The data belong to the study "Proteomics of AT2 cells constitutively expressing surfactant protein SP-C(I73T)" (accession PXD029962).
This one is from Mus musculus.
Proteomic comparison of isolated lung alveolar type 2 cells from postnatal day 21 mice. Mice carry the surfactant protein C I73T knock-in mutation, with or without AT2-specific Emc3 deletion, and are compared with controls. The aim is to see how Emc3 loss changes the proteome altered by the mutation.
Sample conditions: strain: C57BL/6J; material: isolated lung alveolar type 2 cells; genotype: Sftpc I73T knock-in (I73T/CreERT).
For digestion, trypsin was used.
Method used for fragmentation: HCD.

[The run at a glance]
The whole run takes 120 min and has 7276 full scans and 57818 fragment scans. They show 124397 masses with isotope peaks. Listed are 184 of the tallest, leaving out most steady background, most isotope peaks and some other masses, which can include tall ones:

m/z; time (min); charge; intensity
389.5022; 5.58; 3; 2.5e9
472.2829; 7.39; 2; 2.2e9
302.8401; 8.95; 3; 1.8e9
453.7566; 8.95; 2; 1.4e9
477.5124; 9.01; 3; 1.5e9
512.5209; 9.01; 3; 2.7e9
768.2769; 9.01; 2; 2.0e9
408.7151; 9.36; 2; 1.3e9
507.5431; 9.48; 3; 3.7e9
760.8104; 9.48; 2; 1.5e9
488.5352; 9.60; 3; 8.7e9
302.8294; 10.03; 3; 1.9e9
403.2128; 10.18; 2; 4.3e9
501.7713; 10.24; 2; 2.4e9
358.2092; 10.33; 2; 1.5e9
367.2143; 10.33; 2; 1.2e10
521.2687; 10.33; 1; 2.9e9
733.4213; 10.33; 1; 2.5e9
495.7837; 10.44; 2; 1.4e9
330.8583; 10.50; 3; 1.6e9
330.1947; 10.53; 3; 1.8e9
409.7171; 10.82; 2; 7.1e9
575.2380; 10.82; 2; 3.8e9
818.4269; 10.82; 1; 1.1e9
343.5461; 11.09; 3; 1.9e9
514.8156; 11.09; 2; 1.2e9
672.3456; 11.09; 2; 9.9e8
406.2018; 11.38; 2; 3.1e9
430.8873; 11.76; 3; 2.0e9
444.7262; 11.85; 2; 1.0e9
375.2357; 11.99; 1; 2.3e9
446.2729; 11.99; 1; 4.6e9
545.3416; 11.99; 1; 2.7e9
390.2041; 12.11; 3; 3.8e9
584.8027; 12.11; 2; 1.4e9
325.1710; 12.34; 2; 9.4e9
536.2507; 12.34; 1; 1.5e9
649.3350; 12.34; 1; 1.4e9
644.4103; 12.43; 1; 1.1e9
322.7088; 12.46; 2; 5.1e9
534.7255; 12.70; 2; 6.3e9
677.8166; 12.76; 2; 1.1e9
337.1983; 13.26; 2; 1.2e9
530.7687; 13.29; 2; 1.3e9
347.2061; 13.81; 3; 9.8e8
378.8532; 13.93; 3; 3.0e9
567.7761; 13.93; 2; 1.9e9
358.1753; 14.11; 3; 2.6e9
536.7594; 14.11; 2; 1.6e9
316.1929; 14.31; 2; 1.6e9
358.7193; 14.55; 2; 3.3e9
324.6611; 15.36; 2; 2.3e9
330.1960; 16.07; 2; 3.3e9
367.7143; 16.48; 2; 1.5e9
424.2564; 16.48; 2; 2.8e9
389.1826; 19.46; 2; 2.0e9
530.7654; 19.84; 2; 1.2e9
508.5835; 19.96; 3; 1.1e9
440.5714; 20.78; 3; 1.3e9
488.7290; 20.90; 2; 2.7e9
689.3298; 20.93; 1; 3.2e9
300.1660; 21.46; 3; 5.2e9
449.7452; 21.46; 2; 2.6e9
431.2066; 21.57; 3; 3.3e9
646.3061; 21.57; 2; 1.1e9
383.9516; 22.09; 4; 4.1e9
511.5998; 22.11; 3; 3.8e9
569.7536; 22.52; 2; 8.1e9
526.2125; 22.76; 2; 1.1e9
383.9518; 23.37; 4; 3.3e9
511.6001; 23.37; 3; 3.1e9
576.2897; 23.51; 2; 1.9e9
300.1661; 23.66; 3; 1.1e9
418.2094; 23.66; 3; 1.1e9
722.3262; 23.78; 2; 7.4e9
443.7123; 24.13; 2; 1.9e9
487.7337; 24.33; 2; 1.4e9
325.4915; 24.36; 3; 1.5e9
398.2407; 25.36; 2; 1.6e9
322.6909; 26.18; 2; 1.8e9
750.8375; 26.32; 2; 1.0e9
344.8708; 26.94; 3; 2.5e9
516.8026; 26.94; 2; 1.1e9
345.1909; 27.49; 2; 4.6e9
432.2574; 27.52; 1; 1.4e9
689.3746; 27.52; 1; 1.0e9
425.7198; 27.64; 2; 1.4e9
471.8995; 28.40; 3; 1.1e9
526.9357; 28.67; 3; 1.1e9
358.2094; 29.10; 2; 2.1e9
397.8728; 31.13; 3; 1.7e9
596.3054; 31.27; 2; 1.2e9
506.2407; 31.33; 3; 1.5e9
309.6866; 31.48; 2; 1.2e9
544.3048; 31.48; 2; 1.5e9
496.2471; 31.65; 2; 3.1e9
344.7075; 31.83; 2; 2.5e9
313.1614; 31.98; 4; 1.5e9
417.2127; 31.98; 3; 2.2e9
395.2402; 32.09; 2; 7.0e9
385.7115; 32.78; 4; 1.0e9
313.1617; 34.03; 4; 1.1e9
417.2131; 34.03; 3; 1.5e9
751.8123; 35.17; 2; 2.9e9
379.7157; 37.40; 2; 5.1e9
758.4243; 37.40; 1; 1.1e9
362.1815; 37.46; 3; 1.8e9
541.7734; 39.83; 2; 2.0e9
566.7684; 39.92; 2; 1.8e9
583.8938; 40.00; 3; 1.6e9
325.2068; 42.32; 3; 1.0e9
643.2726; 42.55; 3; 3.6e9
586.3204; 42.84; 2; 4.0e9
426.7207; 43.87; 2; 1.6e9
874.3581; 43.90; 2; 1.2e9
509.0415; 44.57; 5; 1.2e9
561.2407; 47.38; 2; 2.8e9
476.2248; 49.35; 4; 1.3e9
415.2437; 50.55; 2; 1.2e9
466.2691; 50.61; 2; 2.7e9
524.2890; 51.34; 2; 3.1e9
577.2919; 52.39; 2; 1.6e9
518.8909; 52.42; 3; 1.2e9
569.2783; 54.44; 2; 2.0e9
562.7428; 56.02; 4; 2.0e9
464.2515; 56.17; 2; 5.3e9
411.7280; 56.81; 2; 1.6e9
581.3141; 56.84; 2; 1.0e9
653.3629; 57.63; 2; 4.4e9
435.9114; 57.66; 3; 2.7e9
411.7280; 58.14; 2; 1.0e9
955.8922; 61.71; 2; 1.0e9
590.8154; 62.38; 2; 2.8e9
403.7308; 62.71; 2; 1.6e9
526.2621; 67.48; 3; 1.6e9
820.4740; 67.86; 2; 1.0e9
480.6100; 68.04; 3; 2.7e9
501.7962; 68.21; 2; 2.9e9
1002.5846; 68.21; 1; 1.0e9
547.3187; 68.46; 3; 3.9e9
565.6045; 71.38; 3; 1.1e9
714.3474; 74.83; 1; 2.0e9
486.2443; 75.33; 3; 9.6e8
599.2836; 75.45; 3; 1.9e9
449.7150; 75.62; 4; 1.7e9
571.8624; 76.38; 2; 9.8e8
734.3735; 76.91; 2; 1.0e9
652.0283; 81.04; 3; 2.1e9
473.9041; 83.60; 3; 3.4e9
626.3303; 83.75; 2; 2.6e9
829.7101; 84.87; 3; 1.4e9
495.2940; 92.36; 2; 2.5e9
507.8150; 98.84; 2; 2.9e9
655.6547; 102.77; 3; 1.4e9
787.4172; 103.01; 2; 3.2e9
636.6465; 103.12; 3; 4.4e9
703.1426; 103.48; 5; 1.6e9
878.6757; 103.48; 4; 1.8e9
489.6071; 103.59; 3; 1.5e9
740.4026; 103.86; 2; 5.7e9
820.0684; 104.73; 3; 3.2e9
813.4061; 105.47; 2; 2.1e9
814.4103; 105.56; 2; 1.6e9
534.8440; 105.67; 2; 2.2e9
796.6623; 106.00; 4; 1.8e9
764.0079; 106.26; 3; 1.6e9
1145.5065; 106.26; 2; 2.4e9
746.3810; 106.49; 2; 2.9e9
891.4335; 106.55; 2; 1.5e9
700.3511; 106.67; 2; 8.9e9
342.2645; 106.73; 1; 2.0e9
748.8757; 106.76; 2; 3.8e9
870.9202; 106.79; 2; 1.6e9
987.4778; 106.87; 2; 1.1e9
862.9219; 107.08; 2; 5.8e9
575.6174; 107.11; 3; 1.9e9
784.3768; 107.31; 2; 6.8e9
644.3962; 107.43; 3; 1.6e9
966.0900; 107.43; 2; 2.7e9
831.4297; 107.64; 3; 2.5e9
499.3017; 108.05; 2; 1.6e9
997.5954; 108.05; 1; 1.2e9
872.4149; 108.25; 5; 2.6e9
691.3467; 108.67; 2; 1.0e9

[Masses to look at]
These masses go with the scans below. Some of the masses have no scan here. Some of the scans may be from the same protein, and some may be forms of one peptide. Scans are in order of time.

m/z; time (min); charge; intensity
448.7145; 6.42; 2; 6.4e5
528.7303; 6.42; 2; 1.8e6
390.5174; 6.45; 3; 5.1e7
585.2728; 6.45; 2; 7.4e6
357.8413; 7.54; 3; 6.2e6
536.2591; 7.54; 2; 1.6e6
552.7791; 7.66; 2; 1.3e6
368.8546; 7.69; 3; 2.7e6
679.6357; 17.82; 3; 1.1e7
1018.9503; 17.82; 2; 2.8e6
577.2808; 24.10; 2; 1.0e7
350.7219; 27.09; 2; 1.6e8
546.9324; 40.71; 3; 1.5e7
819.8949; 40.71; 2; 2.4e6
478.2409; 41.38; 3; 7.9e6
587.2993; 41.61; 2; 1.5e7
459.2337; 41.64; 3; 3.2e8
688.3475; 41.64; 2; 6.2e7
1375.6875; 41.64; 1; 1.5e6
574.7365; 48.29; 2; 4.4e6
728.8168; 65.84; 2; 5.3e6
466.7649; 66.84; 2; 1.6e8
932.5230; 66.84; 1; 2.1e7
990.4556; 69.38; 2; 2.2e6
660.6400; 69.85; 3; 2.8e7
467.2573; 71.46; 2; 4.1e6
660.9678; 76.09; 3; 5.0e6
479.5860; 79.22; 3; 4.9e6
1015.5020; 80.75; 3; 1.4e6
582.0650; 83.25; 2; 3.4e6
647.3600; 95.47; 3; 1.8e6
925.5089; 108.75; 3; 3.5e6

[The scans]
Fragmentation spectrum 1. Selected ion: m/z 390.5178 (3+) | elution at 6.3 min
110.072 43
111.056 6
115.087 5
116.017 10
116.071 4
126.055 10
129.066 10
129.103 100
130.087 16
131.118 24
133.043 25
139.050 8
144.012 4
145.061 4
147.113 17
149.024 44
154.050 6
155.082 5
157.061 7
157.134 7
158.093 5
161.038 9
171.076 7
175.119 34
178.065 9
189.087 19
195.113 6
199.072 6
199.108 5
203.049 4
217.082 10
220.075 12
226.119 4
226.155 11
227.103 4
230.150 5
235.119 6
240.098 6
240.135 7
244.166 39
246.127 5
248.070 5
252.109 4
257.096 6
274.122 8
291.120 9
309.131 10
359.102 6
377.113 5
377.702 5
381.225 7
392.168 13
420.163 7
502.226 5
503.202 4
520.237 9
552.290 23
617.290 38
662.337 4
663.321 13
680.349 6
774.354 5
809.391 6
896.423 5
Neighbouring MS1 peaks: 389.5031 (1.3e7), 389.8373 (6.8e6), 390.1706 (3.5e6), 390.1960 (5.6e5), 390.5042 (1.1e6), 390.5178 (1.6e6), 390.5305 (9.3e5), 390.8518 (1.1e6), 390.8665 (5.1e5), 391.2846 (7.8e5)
Peptide: LC(cam)SEQGNHPK
Posterior probability: 99%
Peaks accounted for: y_1 = 147.113, y_2 = 244.166, y_3 = 381.225, y_5 = 552.290, y_6 = 680.349, y_7 = 809.391, y_8 = 896.423, b_2 = 274.122, y_1-H2O = 129.103, y_1-NH3 = 130.087, y_2-H2O = 226.155, y_6-NH3 = 663.321, a_2 = 246.127, int. GNH = 309.131, int. C(cam)SE-H2O = 359.102, int. C(cam)SE = 377.113, imm(H) = 110.072, imm(C(cam)) = 133.043

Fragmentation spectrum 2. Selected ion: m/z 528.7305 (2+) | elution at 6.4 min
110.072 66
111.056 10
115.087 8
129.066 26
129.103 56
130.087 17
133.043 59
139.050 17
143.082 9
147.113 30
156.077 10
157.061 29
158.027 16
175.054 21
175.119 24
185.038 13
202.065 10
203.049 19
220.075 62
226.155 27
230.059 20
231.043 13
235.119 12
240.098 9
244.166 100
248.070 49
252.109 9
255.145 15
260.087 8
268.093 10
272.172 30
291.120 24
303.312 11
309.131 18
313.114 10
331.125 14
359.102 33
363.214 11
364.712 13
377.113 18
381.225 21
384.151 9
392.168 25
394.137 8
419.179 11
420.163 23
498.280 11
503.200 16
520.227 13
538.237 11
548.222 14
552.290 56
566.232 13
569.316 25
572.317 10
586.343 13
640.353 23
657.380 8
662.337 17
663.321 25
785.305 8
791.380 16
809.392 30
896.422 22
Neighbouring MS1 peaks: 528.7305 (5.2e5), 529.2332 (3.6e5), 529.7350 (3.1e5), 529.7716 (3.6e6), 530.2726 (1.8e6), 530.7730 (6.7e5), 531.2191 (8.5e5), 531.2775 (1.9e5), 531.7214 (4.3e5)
Against scan 1, this peptide measures about 113.09 Da lighter. The two peak together, so the shorter may have broken off the longer in the ion source. Recurring here: scan 1's y_1, y_2, y_3, y_5, y_7 and y_8.
Peptide: C(cam)SEQGNHPK
Posterior probability: 99%
Peaks accounted for: y_1 = 147.113, y_2 = 244.166, y_3 = 381.225, y_5 = 552.290, y_7 = 809.392, y_8 = 896.422, b_2 = 248.070, b_3 = 377.113, y_1-H2O = 129.103, y_1-NH3 = 130.087, y_2-H2O = 226.155, y_3-H2O = 363.214, y_6-NH3 = 663.321, y_7-H2O = 791.380, b_2-H2O = 230.059, b_3-H2O = 359.102, a_1 = 133.043, a_2 = 220.075, int. HP = 235.119, int. NH = 252.109, int. GNH = 309.131, imm(H) = 110.072

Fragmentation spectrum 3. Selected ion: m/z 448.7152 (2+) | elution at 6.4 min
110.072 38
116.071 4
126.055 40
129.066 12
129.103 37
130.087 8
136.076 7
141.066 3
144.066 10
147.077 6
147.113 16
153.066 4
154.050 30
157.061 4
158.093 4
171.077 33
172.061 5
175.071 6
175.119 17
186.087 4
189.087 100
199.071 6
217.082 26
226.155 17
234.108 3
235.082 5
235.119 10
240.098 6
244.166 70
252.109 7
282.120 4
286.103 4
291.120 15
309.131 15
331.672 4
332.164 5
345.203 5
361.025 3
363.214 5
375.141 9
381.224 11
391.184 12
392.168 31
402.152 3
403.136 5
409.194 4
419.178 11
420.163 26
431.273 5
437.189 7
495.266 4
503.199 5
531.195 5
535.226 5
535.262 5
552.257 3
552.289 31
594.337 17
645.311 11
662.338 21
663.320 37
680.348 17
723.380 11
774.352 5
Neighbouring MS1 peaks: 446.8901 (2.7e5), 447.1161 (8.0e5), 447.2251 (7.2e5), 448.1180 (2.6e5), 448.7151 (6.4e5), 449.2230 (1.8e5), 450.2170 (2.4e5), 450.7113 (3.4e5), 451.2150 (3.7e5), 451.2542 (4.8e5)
Relative to scan 2, this peptide measures about 160.03 Da lighter. The two peak together, so the shorter may have broken off the longer in the ion source. Shared peaks include scan 2's y_1, y_2, y_3 and y_5. Shifted by that mass: that scan's b_3 to 217.082 (b_2 here).
Peptide: SEQGNHPK
Posterior probability: 99%
Peaks accounted for: y_1 = 147.113, y_2 = 244.166, y_3 = 381.224, y_4 = 495.266, y_5 = 552.289, y_6 = 680.348, b_2 = 217.082, y_1-H2O = 129.103, y_1-NH3 = 130.087, y_2-H2O = 226.155, y_3-H2O = 363.214, y_5-NH3 = 535.262, y_6-NH3 = 663.320, y_6-NH3(2+) = 332.164, b_2-H2O = 199.071, a_2 = 189.087, int. QG-CO = 158.093, int. QG = 186.087, int. HP = 235.119, int. NH = 252.109, int. GNH = 309.131, int. QGNH = 437.189, imm(H) = 110.072

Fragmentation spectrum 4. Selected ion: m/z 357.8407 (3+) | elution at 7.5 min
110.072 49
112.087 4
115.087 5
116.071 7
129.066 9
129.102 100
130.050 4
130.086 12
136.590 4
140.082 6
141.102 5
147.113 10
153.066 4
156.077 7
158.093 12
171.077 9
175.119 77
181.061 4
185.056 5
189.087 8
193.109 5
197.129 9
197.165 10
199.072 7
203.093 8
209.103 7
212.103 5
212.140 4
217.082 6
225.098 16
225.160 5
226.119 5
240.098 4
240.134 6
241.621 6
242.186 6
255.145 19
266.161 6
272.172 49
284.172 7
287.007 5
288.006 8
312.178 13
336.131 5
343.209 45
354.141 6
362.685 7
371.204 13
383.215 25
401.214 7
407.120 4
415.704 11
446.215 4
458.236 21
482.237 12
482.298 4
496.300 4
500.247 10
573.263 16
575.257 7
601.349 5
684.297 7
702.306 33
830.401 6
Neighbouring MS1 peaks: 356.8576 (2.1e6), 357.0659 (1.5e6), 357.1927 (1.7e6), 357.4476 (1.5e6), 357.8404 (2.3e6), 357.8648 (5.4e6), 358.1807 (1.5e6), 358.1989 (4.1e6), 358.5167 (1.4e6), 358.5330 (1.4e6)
Peptide: NSEQIESHK
Posterior probability: 99%
Peaks accounted for: y_1 = 147.113, y_2 = 284.172, y_3 = 371.204, y_4 = 500.247, y_1-H2O = 129.102, y_1-NH3 = 130.086, y_2-H2O = 266.161, y_4-H2O = 482.237, y_4-H2O(2+) = 241.621, y_6-NH3(2+) = 362.685, b_2-NH3 = 185.056, b_6-NH3 = 684.297, imm(H) = 110.072
Apparently also in the isolation window: KIKEDDAPR/3 at m/z 357.87, with y_1 = 175.119, b_2 = 242.186, y_2 = 272.172, y_3 = 343.209, y_4 = 458.236, y_5 = 573.263, y_6 = 702.306, y_7 = 830.401

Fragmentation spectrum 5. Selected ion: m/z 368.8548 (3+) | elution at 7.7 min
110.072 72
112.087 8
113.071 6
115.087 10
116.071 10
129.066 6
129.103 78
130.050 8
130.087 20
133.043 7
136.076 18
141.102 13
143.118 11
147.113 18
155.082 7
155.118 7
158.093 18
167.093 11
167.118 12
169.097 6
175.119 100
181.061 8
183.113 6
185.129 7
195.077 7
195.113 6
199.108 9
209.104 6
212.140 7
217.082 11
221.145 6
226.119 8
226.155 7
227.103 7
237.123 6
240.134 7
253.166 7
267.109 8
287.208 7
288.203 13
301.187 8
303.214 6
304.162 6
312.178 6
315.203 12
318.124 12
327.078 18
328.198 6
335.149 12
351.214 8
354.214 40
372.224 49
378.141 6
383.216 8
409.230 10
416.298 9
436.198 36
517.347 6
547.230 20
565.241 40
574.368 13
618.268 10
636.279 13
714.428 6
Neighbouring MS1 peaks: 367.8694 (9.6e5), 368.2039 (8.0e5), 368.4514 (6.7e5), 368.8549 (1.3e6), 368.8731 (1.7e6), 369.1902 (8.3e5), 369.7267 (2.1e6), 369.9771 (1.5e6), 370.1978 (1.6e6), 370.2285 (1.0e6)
Peptide: KAATPAETC(cam)R
Posterior probability: 99%
Peaks accounted for: y_1 = 175.119, y_2 = 335.149, y_3 = 436.198, y_4 = 565.241, y_5 = 636.279, b_4 = 372.224, y_1-NH3 = 158.093, y_2-NH3 = 318.124, y_4-H2O = 547.230, y_5-H2O = 618.268, b_2-NH3 = 183.113, b_3-H2O = 253.166, b_4-H2O = 354.214, imm(R-NH3) = 112.087, imm(C(cam)) = 133.043

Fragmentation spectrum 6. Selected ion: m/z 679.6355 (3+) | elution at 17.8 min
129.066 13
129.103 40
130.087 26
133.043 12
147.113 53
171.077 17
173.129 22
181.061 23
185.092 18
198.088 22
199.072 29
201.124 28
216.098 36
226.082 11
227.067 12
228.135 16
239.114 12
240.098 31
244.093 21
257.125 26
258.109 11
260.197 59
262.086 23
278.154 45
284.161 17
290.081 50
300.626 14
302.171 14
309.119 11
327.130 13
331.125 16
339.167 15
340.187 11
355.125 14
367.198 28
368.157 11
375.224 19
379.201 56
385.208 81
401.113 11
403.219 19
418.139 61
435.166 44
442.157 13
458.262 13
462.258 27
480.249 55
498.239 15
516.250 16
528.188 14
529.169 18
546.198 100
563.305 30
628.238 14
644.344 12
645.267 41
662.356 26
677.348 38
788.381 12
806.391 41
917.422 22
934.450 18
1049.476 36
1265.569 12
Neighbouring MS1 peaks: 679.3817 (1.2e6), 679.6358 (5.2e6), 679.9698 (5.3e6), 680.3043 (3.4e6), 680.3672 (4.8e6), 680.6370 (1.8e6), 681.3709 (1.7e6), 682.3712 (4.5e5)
Peptide: C(cam)EQQVQSQDQENTSDLK
Posterior probability: 99%
Peaks accounted for: y_1 = 147.113, y_2 = 260.197, y_3 = 375.224, y_4 = 462.258, y_5 = 563.305, y_6 = 677.348, y_7 = 806.391, y_8 = 934.450, y_9 = 1049.476, b_2 = 290.081, b_3 = 418.139, b_4 = 546.198, b_5 = 645.267, y_1-H2O = 129.103, y_1-NH3 = 130.087, y_7-H2O = 788.381, y_8-NH3 = 917.422, b_3-NH3 = 401.113, b_4-H2O = 528.188, b_4-NH3 = 529.169, b_5-NH3 = 628.238, a_1 = 133.043, a_2 = 262.086, int. QS-H2O = 198.088, int. QS = 216.098, int. QV = 228.135, int. EQ-H2O = 240.098, int. QD = 244.093, int. QQ = 257.125, int. EQ = 258.109, int. SQD = 331.125

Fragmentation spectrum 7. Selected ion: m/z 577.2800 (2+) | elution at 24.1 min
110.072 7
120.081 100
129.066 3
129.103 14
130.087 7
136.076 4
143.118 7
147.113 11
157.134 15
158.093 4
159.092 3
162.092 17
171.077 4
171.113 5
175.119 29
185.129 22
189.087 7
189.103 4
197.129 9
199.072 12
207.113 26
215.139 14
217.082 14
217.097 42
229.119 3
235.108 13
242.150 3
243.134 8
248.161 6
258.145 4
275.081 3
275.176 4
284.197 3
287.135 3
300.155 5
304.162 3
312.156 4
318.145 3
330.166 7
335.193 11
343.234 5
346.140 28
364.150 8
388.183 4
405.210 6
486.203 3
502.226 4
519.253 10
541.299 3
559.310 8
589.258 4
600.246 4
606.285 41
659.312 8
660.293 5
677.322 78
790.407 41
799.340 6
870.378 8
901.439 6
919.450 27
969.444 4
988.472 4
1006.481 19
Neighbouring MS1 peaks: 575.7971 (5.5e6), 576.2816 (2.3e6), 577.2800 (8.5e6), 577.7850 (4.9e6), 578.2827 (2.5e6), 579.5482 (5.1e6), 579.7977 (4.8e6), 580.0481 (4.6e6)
Peptide: FSEIASNTER
Posterior probability: 99%
Peaks accounted for: y_1 = 175.119, y_2 = 304.162, y_3 = 405.210, y_4 = 519.253, y_5 = 606.285, y_6 = 677.322, y_7 = 790.407, y_8 = 919.450, y_9 = 1006.481, b_2 = 235.108, b_3 = 364.150, y_1-NH3 = 158.093, y_2-NH3 = 287.135, y_3-NH3 = 388.183, y_4-NH3 = 502.226, y_5-NH3 = 589.258, y_6-H2O = 659.312, y_6-NH3 = 660.293, y_8-H2O = 901.439, y_9-H2O = 988.472, b_2-H2O = 217.097, b_3-H2O = 346.140, a_2 = 207.113, int. IA-CO = 157.134, int. IA = 185.129, int. SE-CO = 189.087, int. SE-H2O = 199.072, int. EI-CO = 215.139, int. SE = 217.082, int. EI = 243.134, int. SEI-H2O = 312.156, int. SEI = 330.166, imm(F) = 120.081

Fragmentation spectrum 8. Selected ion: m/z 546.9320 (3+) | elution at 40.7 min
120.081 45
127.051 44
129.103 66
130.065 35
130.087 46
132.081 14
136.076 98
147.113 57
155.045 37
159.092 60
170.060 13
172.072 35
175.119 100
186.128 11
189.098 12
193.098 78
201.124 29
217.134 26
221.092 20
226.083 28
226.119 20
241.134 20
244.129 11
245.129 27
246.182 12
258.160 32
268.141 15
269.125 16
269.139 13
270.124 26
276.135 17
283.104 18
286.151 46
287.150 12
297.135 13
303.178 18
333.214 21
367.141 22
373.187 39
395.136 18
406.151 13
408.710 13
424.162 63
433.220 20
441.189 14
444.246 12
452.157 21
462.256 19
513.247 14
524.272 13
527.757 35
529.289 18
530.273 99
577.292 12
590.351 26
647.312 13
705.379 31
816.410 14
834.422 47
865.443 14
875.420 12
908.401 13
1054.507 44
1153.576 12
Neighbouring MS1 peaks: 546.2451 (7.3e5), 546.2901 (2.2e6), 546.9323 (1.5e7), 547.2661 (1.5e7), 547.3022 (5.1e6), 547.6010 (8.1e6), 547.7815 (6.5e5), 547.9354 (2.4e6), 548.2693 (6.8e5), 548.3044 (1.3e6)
Peptide: GNQWVGYEDKESVK
Posterior probability: 99%
Peaks accounted for: y_1 = 147.113, y_2 = 246.182, y_3 = 333.214, y_4 = 462.256, y_5 = 590.351, y_6 = 705.379, y_7 = 834.422, y_9 = 1054.507, y_9(2+) = 527.757, y_10 = 1153.576, y_10(2+) = 577.292, b_2 = 172.072, y_1-H2O = 129.103, y_1-NH3 = 130.087, y_4-H2O = 444.246, y_7-H2O = 816.410, y_7-H2O(2+) = 408.710, b_2-NH3 = 155.045, b_3-NH3 = 283.104, imm(Y) = 136.076, imm(W) = 159.092

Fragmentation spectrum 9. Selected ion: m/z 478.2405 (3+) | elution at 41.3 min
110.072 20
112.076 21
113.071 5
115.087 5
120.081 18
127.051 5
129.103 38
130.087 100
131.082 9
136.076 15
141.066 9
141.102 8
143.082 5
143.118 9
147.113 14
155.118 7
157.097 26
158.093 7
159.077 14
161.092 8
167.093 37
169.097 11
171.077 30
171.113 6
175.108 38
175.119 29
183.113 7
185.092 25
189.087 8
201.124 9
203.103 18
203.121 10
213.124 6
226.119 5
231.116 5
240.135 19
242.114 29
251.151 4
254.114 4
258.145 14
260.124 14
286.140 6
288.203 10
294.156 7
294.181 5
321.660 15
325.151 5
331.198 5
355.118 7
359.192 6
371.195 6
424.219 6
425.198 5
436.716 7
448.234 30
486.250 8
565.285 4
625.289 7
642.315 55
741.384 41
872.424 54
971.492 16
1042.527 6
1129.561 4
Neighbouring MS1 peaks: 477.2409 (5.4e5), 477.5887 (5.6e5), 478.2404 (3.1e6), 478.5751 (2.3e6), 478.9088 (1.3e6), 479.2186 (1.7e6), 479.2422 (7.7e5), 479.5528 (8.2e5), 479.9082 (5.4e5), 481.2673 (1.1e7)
Peptide: TTTSAVMVH(cam)C(cam)LR
Posterior probability: 90%
Peaks accounted for: y_1 = 175.119, y_2 = 288.203, y_3 = 448.234, y_4 = 642.315, y_4(2+) = 321.660, y_5 = 741.384, y_5(2+) = 371.195, y_6 = 872.424, y_6(2+) = 436.716, y_7 = 971.492, y_7(2+) = 486.250, y_8 = 1042.527, y_9 = 1129.561, y_9(2+) = 565.285, b_2 = 203.103, y_1-NH3 = 158.093, y_4-NH3 = 625.289, b_2-H2O = 185.092, b_3-H2O = 286.140, a_2 = 175.108, int. SA-CO = 131.082, int. SA-H2O = 141.066, int. AV-CO = 143.118, int. SA = 159.077, int. TS-CO = 161.092, int. TS-H2O = 171.077, int. AV = 171.113, int. TS = 189.087, int. VM-CO = 203.121, int. VM = 231.116, int. SAV-H2O = 240.135, int. TSA-H2O = 242.114, int. SAV = 258.145, int. TSA = 260.124, int. VH(cam) = 294.156, int. H(cam)C(cam) = 355.118, int. TSAV = 359.192, int. MVH(cam) = 425.198, imm(H) = 110.072

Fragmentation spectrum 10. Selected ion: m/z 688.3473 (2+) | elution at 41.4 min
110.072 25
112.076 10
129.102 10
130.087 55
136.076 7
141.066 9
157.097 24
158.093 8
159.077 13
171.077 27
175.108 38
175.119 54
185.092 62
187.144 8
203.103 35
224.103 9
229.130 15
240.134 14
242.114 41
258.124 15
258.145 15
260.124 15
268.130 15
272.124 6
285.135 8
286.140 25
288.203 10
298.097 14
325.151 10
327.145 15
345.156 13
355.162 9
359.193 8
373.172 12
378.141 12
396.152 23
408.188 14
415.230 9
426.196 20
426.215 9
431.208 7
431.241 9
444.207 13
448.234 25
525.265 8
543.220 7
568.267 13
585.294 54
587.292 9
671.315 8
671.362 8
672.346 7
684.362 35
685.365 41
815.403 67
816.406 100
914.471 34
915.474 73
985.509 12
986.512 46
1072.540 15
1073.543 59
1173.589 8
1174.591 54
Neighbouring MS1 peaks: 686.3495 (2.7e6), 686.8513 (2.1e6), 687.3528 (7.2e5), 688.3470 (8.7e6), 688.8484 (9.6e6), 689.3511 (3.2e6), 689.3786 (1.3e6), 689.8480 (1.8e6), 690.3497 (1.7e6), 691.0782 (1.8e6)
Compared with scan 9, the neutral mass is about 57.02 Da lighter. Shared peaks include scan 9's b_2, y_1, y_2 and y_3. Moved by the same mass: scan 9's y_4 to 585.294, y_5 to 684.362, y_6 to 815.403, y_7 to 914.471, y_8 to 985.509.
Peptide: TTTSAVMVHC(cam)LR
Posterior probability: 99%
Peaks accounted for: y_1 = 175.119, y_2 = 288.203, y_3 = 448.234, y_4 = 585.294, y_5 = 684.362, y_6 = 815.403, y_7 = 914.471, y_8 = 985.509, y_9 = 1072.540, y_10 = 1173.589, y_10(2+) = 587.292, b_2 = 203.103, y_1-NH3 = 158.093, y_3-NH3 = 431.208, y_4-NH3 = 568.267, b_2-H2O = 185.092, b_3-H2O = 286.140, b_4-H2O = 373.172, b_5-H2O = 444.207, a_2 = 175.108, int. SAV-H2O = 240.134, int. TSA-H2O = 242.114, int. SAV = 258.145, int. TSA = 260.124, int. TSAV = 359.193, imm(H) = 110.072

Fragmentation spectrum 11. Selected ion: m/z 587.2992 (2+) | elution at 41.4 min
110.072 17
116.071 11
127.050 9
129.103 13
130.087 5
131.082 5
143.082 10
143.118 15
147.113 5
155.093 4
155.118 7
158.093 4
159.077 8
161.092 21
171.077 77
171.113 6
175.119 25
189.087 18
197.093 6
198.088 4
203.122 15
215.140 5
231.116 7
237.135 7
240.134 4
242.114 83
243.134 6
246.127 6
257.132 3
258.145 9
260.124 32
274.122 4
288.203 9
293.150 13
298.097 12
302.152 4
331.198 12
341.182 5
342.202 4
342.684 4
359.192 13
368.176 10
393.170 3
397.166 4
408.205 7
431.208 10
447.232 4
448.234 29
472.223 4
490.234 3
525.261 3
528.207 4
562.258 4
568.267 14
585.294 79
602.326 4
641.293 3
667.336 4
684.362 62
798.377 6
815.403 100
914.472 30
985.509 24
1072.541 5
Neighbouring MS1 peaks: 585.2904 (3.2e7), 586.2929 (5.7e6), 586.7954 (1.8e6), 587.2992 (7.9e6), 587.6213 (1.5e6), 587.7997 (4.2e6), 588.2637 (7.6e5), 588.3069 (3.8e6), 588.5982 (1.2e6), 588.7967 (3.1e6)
Relative to scan 10, this peptide measures about 202.10 Da lighter. The two peak together, so the shorter may have broken off the longer in the ion source. Recurring here: that scan's y_2, y_3, y_4, y_5, y_6, y_7, y_8 and y_9.
Peptide: TSAVMVHC(cam)LR
Posterior probability: 99%
Peaks accounted for: y_1 = 175.119, y_2 = 288.203, y_3 = 448.234, y_4 = 585.294, y_5 = 684.362, y_5(2+) = 342.684, y_6 = 815.403, y_6(2+) = 408.205, y_7 = 914.472, y_8 = 985.509, y_9 = 1072.541, b_2 = 189.087, b_3 = 260.124, b_4 = 359.192, b_5 = 490.234, y_1-NH3 = 158.093, y_3-NH3 = 431.208, y_4-NH3 = 568.267, y_5-NH3 = 667.336, y_6-NH3 = 798.377, b_2-H2O = 171.077, b_3-H2O = 242.114, b_4-H2O = 341.182, b_5-H2O = 472.223, a_2 = 161.092, a_4 = 331.198, int. SA-CO = 131.082, int. AV-CO = 143.118, int. SA = 159.077, int. AV = 171.113, int. VM-CO = 203.122, int. VM = 231.116, int. VH = 237.135, int. SAV-H2O = 240.134, int. C(cam)L-CO = 246.127, int. SAV = 258.145, int. C(cam)L = 274.122, int. HC(cam) = 298.097, int. AVM = 302.152, int. MVH = 368.176, int. VHC(cam) = 397.166, int. MVHC(cam) = 528.207, imm(H) = 110.072

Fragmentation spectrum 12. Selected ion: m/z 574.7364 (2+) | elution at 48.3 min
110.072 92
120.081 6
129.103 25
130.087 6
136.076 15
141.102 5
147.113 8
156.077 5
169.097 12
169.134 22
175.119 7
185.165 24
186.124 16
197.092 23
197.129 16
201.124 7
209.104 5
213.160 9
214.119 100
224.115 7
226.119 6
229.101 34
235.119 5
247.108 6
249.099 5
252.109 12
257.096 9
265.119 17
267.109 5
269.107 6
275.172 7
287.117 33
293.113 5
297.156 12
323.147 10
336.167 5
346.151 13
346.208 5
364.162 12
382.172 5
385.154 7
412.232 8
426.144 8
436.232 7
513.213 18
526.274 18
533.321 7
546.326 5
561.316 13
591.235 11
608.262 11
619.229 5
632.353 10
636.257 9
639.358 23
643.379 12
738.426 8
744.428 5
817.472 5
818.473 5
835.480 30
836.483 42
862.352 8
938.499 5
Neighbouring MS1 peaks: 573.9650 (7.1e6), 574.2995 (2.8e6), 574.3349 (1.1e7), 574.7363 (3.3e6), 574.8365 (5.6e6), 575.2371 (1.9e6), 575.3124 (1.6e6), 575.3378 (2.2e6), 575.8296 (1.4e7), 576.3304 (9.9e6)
Peptide: C(cam)LQ(-nh3)NHPEHM
Posterior probability: 20%
Alternative assignments: C(cam)LQN(-nh3)HPEHM - 10%
Peaks accounted for under the best match: y_2 = 287.117, y_4 = 513.213, b_3 = 385.154, b_5 = 636.257, b_7 = 862.352, y_2-H2O = 269.107, b_5-NH3 = 619.229, a_5 = 608.262, imm(H) = 110.072

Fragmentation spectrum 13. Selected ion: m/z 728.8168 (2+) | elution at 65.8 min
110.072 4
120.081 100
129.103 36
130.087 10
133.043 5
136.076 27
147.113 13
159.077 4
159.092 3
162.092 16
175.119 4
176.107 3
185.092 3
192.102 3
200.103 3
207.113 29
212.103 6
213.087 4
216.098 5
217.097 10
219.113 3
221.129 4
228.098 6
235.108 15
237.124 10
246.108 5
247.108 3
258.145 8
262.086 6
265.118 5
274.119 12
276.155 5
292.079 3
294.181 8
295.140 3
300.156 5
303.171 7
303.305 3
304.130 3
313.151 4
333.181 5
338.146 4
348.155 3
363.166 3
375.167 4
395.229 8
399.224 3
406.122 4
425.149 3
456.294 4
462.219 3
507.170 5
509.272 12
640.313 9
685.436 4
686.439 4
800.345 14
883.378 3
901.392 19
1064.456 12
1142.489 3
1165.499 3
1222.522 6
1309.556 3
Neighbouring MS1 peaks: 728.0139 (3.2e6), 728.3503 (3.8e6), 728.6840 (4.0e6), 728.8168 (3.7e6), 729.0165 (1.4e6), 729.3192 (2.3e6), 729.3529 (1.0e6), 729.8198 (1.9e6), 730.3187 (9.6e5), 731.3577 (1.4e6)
Peptide: FSGTYTC(cam)MNTFK
Posterior probability: 99%
Peaks accounted for: y_1 = 147.113, y_2 = 294.181, y_3 = 395.229, y_4 = 509.272, y_5 = 640.313, y_6 = 800.345, y_7 = 901.392, y_8 = 1064.456, y_9 = 1165.499, y_10 = 1222.522, y_11 = 1309.556, b_2 = 235.108, y_1-H2O = 129.103, y_1-NH3 = 130.087, y_7-H2O = 883.378, b_2-H2O = 217.097, b_3-H2O = 274.119, b_4-H2O = 375.167, a_2 = 207.113, int. GT = 159.077, int. NT = 216.098, int. SGT-H2O = 228.098, int. TY-CO = 237.124, int. SGT = 246.108, int. TY-H2O = 247.108, int. TC(cam) = 262.086, int. TY = 265.118, int. C(cam)M = 292.079, int. NTF = 363.166, int. C(cam)MN = 406.122, int. YTC(cam) = 425.149, int. TC(cam)MN = 507.170, imm(F) = 120.081, imm(C(cam)) = 133.043, imm(Y) = 136.076

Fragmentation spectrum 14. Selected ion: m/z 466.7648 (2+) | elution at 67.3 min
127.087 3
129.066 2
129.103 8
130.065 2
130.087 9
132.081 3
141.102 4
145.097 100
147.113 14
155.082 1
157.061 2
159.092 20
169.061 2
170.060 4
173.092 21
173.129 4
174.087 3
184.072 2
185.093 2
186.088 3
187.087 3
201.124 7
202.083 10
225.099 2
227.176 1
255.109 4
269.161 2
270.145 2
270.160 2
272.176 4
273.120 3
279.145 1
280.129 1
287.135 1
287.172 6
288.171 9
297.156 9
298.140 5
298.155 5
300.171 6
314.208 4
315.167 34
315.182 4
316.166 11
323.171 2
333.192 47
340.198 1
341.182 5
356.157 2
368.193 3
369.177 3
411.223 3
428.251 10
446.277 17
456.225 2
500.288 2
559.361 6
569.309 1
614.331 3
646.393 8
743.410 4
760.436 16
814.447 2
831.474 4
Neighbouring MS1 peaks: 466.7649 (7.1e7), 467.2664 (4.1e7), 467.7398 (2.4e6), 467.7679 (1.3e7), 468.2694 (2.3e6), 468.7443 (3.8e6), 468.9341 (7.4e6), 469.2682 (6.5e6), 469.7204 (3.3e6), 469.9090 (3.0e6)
Peptide: TANSLLWK
Posterior probability: 99%
Peaks accounted for: y_1 = 147.113, y_2 = 333.192, y_3 = 446.277, y_4 = 559.361, y_5 = 646.393, y_6 = 760.436, y_7 = 831.474, b_2 = 173.092, b_3 = 287.135, y_1-H2O = 129.103, y_1-NH3 = 130.087, y_2-H2O = 315.182, y_2-NH3 = 316.166, y_6-NH3 = 743.410, y_7-NH3 = 814.447, b_2-H2O = 155.082, b_4-H2O = 356.157, a_2 = 145.097, int. SL-CO = 173.129, int. NS-CO = 174.087, int. NS-H2O = 184.072, int. AN = 186.088, int. SL = 201.124, int. NS = 202.083, int. LL = 227.176, int. ANS-H2O = 255.109, int. LW-CO = 272.176, int. ANS = 273.120, int. NSL-H2O = 297.156, int. LW = 300.171, int. SLL = 314.208, int. NSL = 315.167, int. NSLL = 428.251, int. SLLW = 500.288, imm(W) = 159.092

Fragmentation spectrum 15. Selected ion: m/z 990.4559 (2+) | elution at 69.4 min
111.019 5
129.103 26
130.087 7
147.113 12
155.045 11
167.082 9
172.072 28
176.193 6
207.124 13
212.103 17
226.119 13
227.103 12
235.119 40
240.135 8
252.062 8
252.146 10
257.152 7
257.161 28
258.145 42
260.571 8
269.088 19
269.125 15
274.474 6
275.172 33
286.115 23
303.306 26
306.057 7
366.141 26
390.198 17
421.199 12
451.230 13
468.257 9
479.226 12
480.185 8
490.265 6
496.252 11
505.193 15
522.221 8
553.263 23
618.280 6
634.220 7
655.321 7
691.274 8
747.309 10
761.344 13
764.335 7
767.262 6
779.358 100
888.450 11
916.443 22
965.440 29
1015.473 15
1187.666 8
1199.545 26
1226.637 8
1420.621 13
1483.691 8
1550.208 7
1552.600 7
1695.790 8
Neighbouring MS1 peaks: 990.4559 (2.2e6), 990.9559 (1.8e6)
Peptide: NGNPNGGGLPHWPEYDQK
Posterior probability: 99%
Peaks accounted for: y_1 = 147.113, y_2 = 275.172, y_3 = 390.198, y_4 = 553.263, y_6 = 779.358, y_7 = 965.440, y_9 = 1199.545, y_13 = 1483.691, b_2 = 172.072, b_3 = 286.115, b_11 = 1015.473, y_1-H2O = 129.103, y_1-NH3 = 130.087, y_2-H2O = 257.161, y_2-NH3 = 258.145, y_6-H2O = 761.344, b_2-NH3 = 155.045, b_3-NH3 = 269.088, b_4-NH3 = 366.141, b_5-NH3 = 480.185, b_9-NH3 = 764.335, int. PH-CO = 207.124, int. NP = 212.103, int. PE = 227.103, int. PH = 235.119, int. GNP = 269.125, int. PHW = 421.199, int. PNGGGL = 496.252, int. PEYD = 505.193

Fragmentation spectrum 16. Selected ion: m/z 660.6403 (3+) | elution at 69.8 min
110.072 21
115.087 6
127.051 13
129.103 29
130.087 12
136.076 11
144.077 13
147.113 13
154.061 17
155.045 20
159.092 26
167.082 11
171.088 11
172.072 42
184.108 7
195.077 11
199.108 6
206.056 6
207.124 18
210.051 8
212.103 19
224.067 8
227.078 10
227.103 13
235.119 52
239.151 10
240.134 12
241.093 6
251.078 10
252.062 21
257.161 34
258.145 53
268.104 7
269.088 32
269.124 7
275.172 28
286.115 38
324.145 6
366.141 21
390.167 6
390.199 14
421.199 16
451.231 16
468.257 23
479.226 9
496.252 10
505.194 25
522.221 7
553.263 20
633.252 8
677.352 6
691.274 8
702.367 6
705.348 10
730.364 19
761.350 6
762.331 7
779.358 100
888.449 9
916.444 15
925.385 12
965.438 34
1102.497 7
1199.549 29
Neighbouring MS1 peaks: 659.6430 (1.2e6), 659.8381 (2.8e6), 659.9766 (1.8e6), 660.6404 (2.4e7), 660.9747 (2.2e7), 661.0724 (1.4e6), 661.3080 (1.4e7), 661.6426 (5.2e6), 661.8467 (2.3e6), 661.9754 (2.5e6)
Same neutral mass as scan 15, in a different charge state and at about the same time. Recurring here: scan 15's b_3, y_1, y_2, y_3, y_4, y_6, y_7 and y_9.
Peptide: NGNPNGGGLPHWPEYDQK
Posterior probability: 99%
Peaks accounted for: y_1 = 147.113, y_2 = 275.172, y_3 = 390.199, y_4 = 553.263, y_6 = 779.358, y_7 = 965.438, y_8 = 1102.497, y_9 = 1199.549, b_2 = 172.072, b_3 = 286.115, y_1-H2O = 129.103, y_1-NH3 = 130.087, y_2-H2O = 257.161, y_2-NH3 = 258.145, y_6-H2O = 761.350, y_6-NH3 = 762.331, b_2-H2O = 154.061, b_2-NH3 = 155.045, b_3-H2O = 268.104, b_3-NH3 = 269.088, b_4-NH3 = 366.141, a_2 = 144.077, int. NP-CO = 184.108, int. PE-CO = 199.108, int. PH-CO = 207.124, int. NP = 212.103, int. PE = 227.103, int. PH = 235.119, int. GNP = 269.124, int. HW = 324.145, int. PEY = 390.167, int. PHW = 421.199, int. PNGGGL = 496.252, int. PEYD = 505.194, int. PEYDQ = 633.252, imm(H) = 110.072, imm(Y) = 136.076, imm(W) = 159.092

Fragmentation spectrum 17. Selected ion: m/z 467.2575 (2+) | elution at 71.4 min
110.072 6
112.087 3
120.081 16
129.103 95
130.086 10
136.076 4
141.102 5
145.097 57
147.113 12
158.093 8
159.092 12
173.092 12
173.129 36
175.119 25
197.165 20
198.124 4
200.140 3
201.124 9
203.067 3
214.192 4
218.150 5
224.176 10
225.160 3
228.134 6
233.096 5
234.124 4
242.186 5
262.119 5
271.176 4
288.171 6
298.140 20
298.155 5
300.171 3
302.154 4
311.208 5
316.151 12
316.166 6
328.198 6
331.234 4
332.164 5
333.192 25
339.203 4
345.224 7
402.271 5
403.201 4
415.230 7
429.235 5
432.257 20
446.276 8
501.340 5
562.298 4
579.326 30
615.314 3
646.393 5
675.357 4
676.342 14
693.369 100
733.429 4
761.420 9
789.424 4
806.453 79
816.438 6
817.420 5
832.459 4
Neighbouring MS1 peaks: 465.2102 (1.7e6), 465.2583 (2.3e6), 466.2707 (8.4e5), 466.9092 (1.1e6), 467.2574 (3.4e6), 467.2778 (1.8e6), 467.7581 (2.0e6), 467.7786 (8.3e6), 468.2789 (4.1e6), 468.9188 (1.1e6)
Compared with scan 14, the neutral mass is about 0.99 Da heavier. Recurring here: that scan's b_2, y_1, y_2, y_3 and y_5. Shifted by that mass: that scan's y_6 to 761.420, y_7 to 832.459.
Peptide: TAN(deam)SLLWK
Posterior probability: 90%
Peaks accounted for: y_1 = 147.113, y_2 = 333.192, y_3 = 446.276, y_5 = 646.393, y_6 = 761.420, y_7 = 832.459, b_2 = 173.092, y_1-H2O = 129.103, y_1-NH3 = 130.086, y_2-NH3 = 316.166, a_2 = 145.097, imm(W) = 159.092

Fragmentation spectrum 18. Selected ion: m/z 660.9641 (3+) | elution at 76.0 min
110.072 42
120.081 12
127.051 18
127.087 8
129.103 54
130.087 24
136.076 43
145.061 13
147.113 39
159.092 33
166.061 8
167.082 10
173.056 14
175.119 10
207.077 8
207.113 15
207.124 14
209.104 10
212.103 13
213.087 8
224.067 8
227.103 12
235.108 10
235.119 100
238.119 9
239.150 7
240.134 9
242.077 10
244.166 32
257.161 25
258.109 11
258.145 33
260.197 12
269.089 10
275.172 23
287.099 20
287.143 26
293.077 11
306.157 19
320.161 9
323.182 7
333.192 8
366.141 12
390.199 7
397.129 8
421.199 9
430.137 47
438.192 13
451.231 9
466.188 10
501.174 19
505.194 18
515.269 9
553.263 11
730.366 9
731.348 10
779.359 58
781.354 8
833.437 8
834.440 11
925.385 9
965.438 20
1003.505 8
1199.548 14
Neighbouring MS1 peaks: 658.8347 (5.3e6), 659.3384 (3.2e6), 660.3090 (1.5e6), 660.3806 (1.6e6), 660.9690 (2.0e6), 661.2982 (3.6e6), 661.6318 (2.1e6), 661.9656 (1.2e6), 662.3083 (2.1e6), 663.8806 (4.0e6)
Relative to scan 16, this peptide measures about 0.97 Da heavier. The peaks in common include scan 16's y_1, y_2, y_3, y_4, y_6, y_7 and y_9.
Peptide: N(deam)GNPNGGGLPHWPEYDQK
Posterior probability: 85%
Peaks accounted for: y_1 = 147.113, y_2 = 275.172, y_3 = 390.199, y_4 = 553.263, y_6 = 779.359, y_7 = 965.438, y_9 = 1199.548, b_2 = 173.056, b_3 = 287.099, y_1-H2O = 129.103, y_1-NH3 = 130.087, y_2-H2O = 257.161, y_2-NH3 = 258.145, b_3-H2O = 269.089, b_4-H2O = 366.141, a_2 = 145.061, int. PHW = 421.199, int. PEYD = 505.194, imm(H) = 110.072, imm(Y) = 136.076, imm(W) = 159.092

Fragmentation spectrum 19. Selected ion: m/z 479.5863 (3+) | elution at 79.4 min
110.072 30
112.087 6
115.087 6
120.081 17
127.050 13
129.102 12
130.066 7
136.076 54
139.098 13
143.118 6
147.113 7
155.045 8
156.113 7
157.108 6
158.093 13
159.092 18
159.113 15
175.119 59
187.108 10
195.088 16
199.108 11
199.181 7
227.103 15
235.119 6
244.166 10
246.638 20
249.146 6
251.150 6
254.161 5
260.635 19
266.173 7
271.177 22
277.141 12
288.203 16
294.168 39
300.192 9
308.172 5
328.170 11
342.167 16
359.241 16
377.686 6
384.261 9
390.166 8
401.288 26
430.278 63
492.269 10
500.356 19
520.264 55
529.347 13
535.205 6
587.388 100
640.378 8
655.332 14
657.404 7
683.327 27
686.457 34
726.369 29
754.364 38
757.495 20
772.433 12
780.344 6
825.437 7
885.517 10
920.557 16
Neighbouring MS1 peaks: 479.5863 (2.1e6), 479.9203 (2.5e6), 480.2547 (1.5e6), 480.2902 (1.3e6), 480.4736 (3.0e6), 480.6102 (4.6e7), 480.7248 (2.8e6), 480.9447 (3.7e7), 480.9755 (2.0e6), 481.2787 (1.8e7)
Peptide: GNWGHLDQVAALR
Posterior probability: 99%
Peaks accounted for: y_1 = 175.119, y_2 = 288.203, y_3 = 359.241, y_4 = 430.278, y_5 = 529.347, y_6 = 657.404, y_7 = 772.433, y_8 = 885.517, b_7 = 780.344, y_1-H2O = 157.108, y_1-NH3 = 158.093, y_2-NH3 = 271.177, y_6-NH3 = 640.378, b_2-NH3 = 155.045, b_5-NH3 = 535.205, int. GHL = 308.172, imm(H) = 110.072, imm(R-NH3) = 112.087, imm(W) = 159.092

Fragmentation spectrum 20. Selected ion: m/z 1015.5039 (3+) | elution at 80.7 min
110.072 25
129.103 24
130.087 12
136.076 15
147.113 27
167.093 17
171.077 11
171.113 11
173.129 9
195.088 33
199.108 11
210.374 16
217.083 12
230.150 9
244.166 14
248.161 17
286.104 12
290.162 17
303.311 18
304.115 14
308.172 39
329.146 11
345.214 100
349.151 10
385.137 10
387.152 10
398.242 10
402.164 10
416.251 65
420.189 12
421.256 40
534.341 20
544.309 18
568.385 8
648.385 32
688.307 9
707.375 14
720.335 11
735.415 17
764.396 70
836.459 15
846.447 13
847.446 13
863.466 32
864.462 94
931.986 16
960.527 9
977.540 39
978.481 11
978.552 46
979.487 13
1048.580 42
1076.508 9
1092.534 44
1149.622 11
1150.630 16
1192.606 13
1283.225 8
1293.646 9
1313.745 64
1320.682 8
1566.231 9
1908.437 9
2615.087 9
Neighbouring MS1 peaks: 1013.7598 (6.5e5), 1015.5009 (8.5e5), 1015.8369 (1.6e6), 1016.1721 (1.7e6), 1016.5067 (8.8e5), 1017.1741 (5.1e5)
Peptide: HGIILNSEIATNGETSDTVNDVGYQAPTK
Posterior probability: 99%
Peaks accounted for: y_1 = 147.113, y_2 = 248.161, y_3 = 345.214, y_4 = 416.251, y_5 = 544.309, y_6 = 707.375, y_7 = 764.396, y_8 = 863.466, y_9 = 978.481, y_10 = 1092.534, b_2 = 195.088, b_3 = 308.172, b_4 = 421.256, b_5 = 534.341, b_6 = 648.385, b_7 = 735.415, b_8 = 864.462, b_9 = 977.540, b_10 = 1048.580, b_11 = 1149.622, b_13 = 1320.682, y_1-H2O = 129.103, y_1-NH3 = 130.087, y_2-H2O = 230.150, y_4-H2O = 398.242, b_3-H2O = 290.162, b_8-H2O = 846.447, a_2 = 167.093, a_8 = 836.459, int. GI = 171.113, int. PT = 199.108, int. SE = 217.083, int. TSD-H2O = 286.104, int. TSD = 304.115, int. VND = 329.146, int. GYQ = 349.151, int. TNGE = 402.164, int. GYQA = 420.189, imm(H) = 110.072, imm(Y) = 136.076, b_8-H2O iso1 = 847.446, b_9 iso1 = 978.552, y_9 iso1 = 979.487, b_11 iso1 = 1150.630

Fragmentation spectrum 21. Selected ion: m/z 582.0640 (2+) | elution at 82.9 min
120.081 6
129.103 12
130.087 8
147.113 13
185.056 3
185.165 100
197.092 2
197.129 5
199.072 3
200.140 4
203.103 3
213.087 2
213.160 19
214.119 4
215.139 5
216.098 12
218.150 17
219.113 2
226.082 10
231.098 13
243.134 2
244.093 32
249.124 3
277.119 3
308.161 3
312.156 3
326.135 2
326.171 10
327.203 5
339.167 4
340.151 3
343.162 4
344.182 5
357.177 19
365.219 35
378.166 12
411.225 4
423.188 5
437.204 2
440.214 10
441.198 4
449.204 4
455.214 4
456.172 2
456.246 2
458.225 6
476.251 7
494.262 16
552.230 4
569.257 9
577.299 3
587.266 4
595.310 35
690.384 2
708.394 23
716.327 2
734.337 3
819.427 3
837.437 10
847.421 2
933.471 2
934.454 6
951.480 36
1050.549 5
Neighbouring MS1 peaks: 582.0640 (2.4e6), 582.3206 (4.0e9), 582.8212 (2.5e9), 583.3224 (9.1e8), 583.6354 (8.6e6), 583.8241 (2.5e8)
Peptide: unidentified

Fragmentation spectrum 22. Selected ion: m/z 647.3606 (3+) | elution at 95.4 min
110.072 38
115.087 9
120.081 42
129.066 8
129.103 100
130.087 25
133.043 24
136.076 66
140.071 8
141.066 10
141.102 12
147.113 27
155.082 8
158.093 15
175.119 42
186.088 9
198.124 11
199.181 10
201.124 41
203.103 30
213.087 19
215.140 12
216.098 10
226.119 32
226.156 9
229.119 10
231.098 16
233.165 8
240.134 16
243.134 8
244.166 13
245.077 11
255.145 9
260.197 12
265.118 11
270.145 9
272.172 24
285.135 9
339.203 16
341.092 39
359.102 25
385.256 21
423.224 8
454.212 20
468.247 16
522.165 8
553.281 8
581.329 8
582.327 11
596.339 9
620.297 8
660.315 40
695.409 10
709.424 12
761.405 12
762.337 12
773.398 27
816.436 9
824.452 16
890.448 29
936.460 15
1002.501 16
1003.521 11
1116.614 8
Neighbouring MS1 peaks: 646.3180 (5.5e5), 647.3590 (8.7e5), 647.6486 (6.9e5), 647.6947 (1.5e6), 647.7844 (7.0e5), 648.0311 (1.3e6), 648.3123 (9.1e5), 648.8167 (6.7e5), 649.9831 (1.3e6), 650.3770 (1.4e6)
Peptide: DIKPQLELIEDEEKLK
Posterior probability: 99%
Peaks accounted for: y_1 = 147.113, y_2 = 260.197, y_6 = 761.405, y_7 = 890.448, y_9 = 1116.614, b_2 = 229.119, b_5 = 582.327, b_6 = 695.409, b_7 = 824.452, y_1-H2O = 129.103, y_1-NH3 = 130.087, b_3-H2O = 339.203, b_10-H2O(2+) = 581.329, a_2 = 201.124

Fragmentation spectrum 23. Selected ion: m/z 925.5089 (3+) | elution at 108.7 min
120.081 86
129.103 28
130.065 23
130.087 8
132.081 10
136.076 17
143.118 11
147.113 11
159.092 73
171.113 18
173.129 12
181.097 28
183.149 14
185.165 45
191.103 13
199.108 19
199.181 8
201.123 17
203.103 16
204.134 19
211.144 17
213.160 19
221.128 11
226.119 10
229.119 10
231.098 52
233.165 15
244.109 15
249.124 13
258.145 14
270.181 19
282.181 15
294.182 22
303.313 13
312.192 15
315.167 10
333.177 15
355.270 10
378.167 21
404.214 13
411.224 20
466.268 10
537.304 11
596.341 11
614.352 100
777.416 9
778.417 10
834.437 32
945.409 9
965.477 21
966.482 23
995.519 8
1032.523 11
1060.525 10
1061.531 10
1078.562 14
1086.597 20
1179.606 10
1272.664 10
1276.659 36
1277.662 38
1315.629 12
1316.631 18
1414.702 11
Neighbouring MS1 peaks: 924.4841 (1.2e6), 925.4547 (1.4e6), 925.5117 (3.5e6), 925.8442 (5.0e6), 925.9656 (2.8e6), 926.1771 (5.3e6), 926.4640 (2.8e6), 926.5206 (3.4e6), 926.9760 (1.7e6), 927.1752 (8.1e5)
Peptide: IVGINKQEFGWIIPTLMGYPLAEGK
Posterior probability: 99%
Peaks accounted for: y_1 = 147.113, y_2 = 204.134, y_3 = 333.177, y_4 = 404.214, y_6 = 614.352, y_7 = 777.416, y_8 = 834.437, y_9 = 965.477, y_10 = 1078.562, y_11 = 1179.606, y_12 = 1276.659, b_2 = 213.160, b_3 = 270.181, b_10 = 1086.597, b_11 = 1272.664, y_1-H2O = 129.103, y_1-NH3 = 130.087, y_3-H2O = 315.167, y_6-H2O = 596.341, y_10-NH3 = 1061.531, a_2 = 185.165, int. GI-CO = 143.118, int. GI = 171.113, int. PT-H2O = 181.097, int. IP-CO = 183.149, int. PT = 199.108, int. IP = 211.144, int. GW = 244.109, int. PLA = 282.181, int. IPT-H2O = 294.182, int. IPT = 312.192, int. PLAE = 411.224, imm(F) = 120.081, imm(Y) = 136.076, imm(W) = 159.092, y_9 iso1 = 966.482, y_12 iso1 = 1277.662

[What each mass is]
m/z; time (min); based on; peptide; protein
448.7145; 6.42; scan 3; SEQGNHPK; Myh11
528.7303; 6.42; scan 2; C(cam)SEQGNHPK; Myh11
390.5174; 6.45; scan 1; LC(cam)SEQGNHPK; Myh11
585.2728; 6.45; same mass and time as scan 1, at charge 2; LC(cam)SEQGNHPK; Myh11
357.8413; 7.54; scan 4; NSEQIESHK; Lrrfip1
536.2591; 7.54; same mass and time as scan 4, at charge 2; NSEQIESHK; Lrrfip1
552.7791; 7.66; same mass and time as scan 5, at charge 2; KAATPAETC(cam)R; Lrrfip1
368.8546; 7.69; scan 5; KAATPAETC(cam)R; Lrrfip1
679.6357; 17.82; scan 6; C(cam)EQQVQSQDQENTSDLK; Lrrfip1
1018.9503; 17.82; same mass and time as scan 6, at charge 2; C(cam)EQQVQSQDQENTSDLK; Lrrfip1
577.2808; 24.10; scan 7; FSEIASNTER; Chi3l1
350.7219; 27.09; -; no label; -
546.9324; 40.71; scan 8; GNQWVGYEDKESVK; Chi3l1
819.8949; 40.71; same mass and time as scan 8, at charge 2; GNQWVGYEDKESVK; Chi3l1
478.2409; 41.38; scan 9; TTTSAVMVH(cam)C(cam)LR; Ces1d
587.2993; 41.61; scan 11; TSAVMVHC(cam)LR; Ces1d
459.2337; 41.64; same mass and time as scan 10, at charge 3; TTTSAVMVHC(cam)LR; Ces1d
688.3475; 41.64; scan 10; TTTSAVMVHC(cam)LR; Ces1d
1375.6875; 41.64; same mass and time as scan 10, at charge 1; TTTSAVMVHC(cam)LR; Ces1d
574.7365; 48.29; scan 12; C(cam)LQ(-nh3)NHPEHM (only a guess); Gpd1, if the peptide is right
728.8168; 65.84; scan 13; FSGTYTC(cam)MNTFK; Dhrs3
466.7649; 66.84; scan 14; TANSLLWK; Ces1d
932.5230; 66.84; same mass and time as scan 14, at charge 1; TANSLLWK; Ces1d
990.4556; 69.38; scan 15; NGNPNGGGLPHWPEYDQK; Ces1d
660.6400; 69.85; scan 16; NGNPNGGGLPHWPEYDQK; Ces1d
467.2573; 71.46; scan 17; TAN(deam)SLLWK; Ces1d
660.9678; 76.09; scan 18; N(deam)GNPNGGGLPHWPEYDQK; Ces1d
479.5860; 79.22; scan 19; GNWGHLDQVAALR; Ces1d
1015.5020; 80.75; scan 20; HGIILNSEIATNGETSDTVNDVGYQAPTK; Lrrfip1
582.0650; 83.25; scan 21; no label; -
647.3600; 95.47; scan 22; DIKPQLELIEDEEKLK; Map1b
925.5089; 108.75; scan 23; IVGINKQEFGWIIPTLMGYPLAEGK; Ces1d

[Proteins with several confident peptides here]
- Scans 1, 2 and 3: 3 peptides of Myosin-11 (Myh11, O08638). These scans cover residues 553-562 of its 1972 residues.
- Scans 4, 5, 6 and 20: 4 peptides of Leucine-rich repeat flightless-interacting protein 1 (Lrrfip1, Q3UZ39). These scans cover residues 195-223, 311-336 and 563-572 of its 729 residues.
- Scans 7 and 8: 2 peptides of Chitinase-3-like protein 1 (Chi3l1, Q61362). These scans cover residues 115-124 and 331-344 of its 389 residues.
- Scans 9, 10, 11, 14, 15, 16, 17, 18, 19 and 23: 6 peptides of Carboxylesterase 1D (Ces1d, Q8VCT4). These scans cover residues 187-199, 275-286, 346-370, 375-382 and 504-521 of its 565 residues.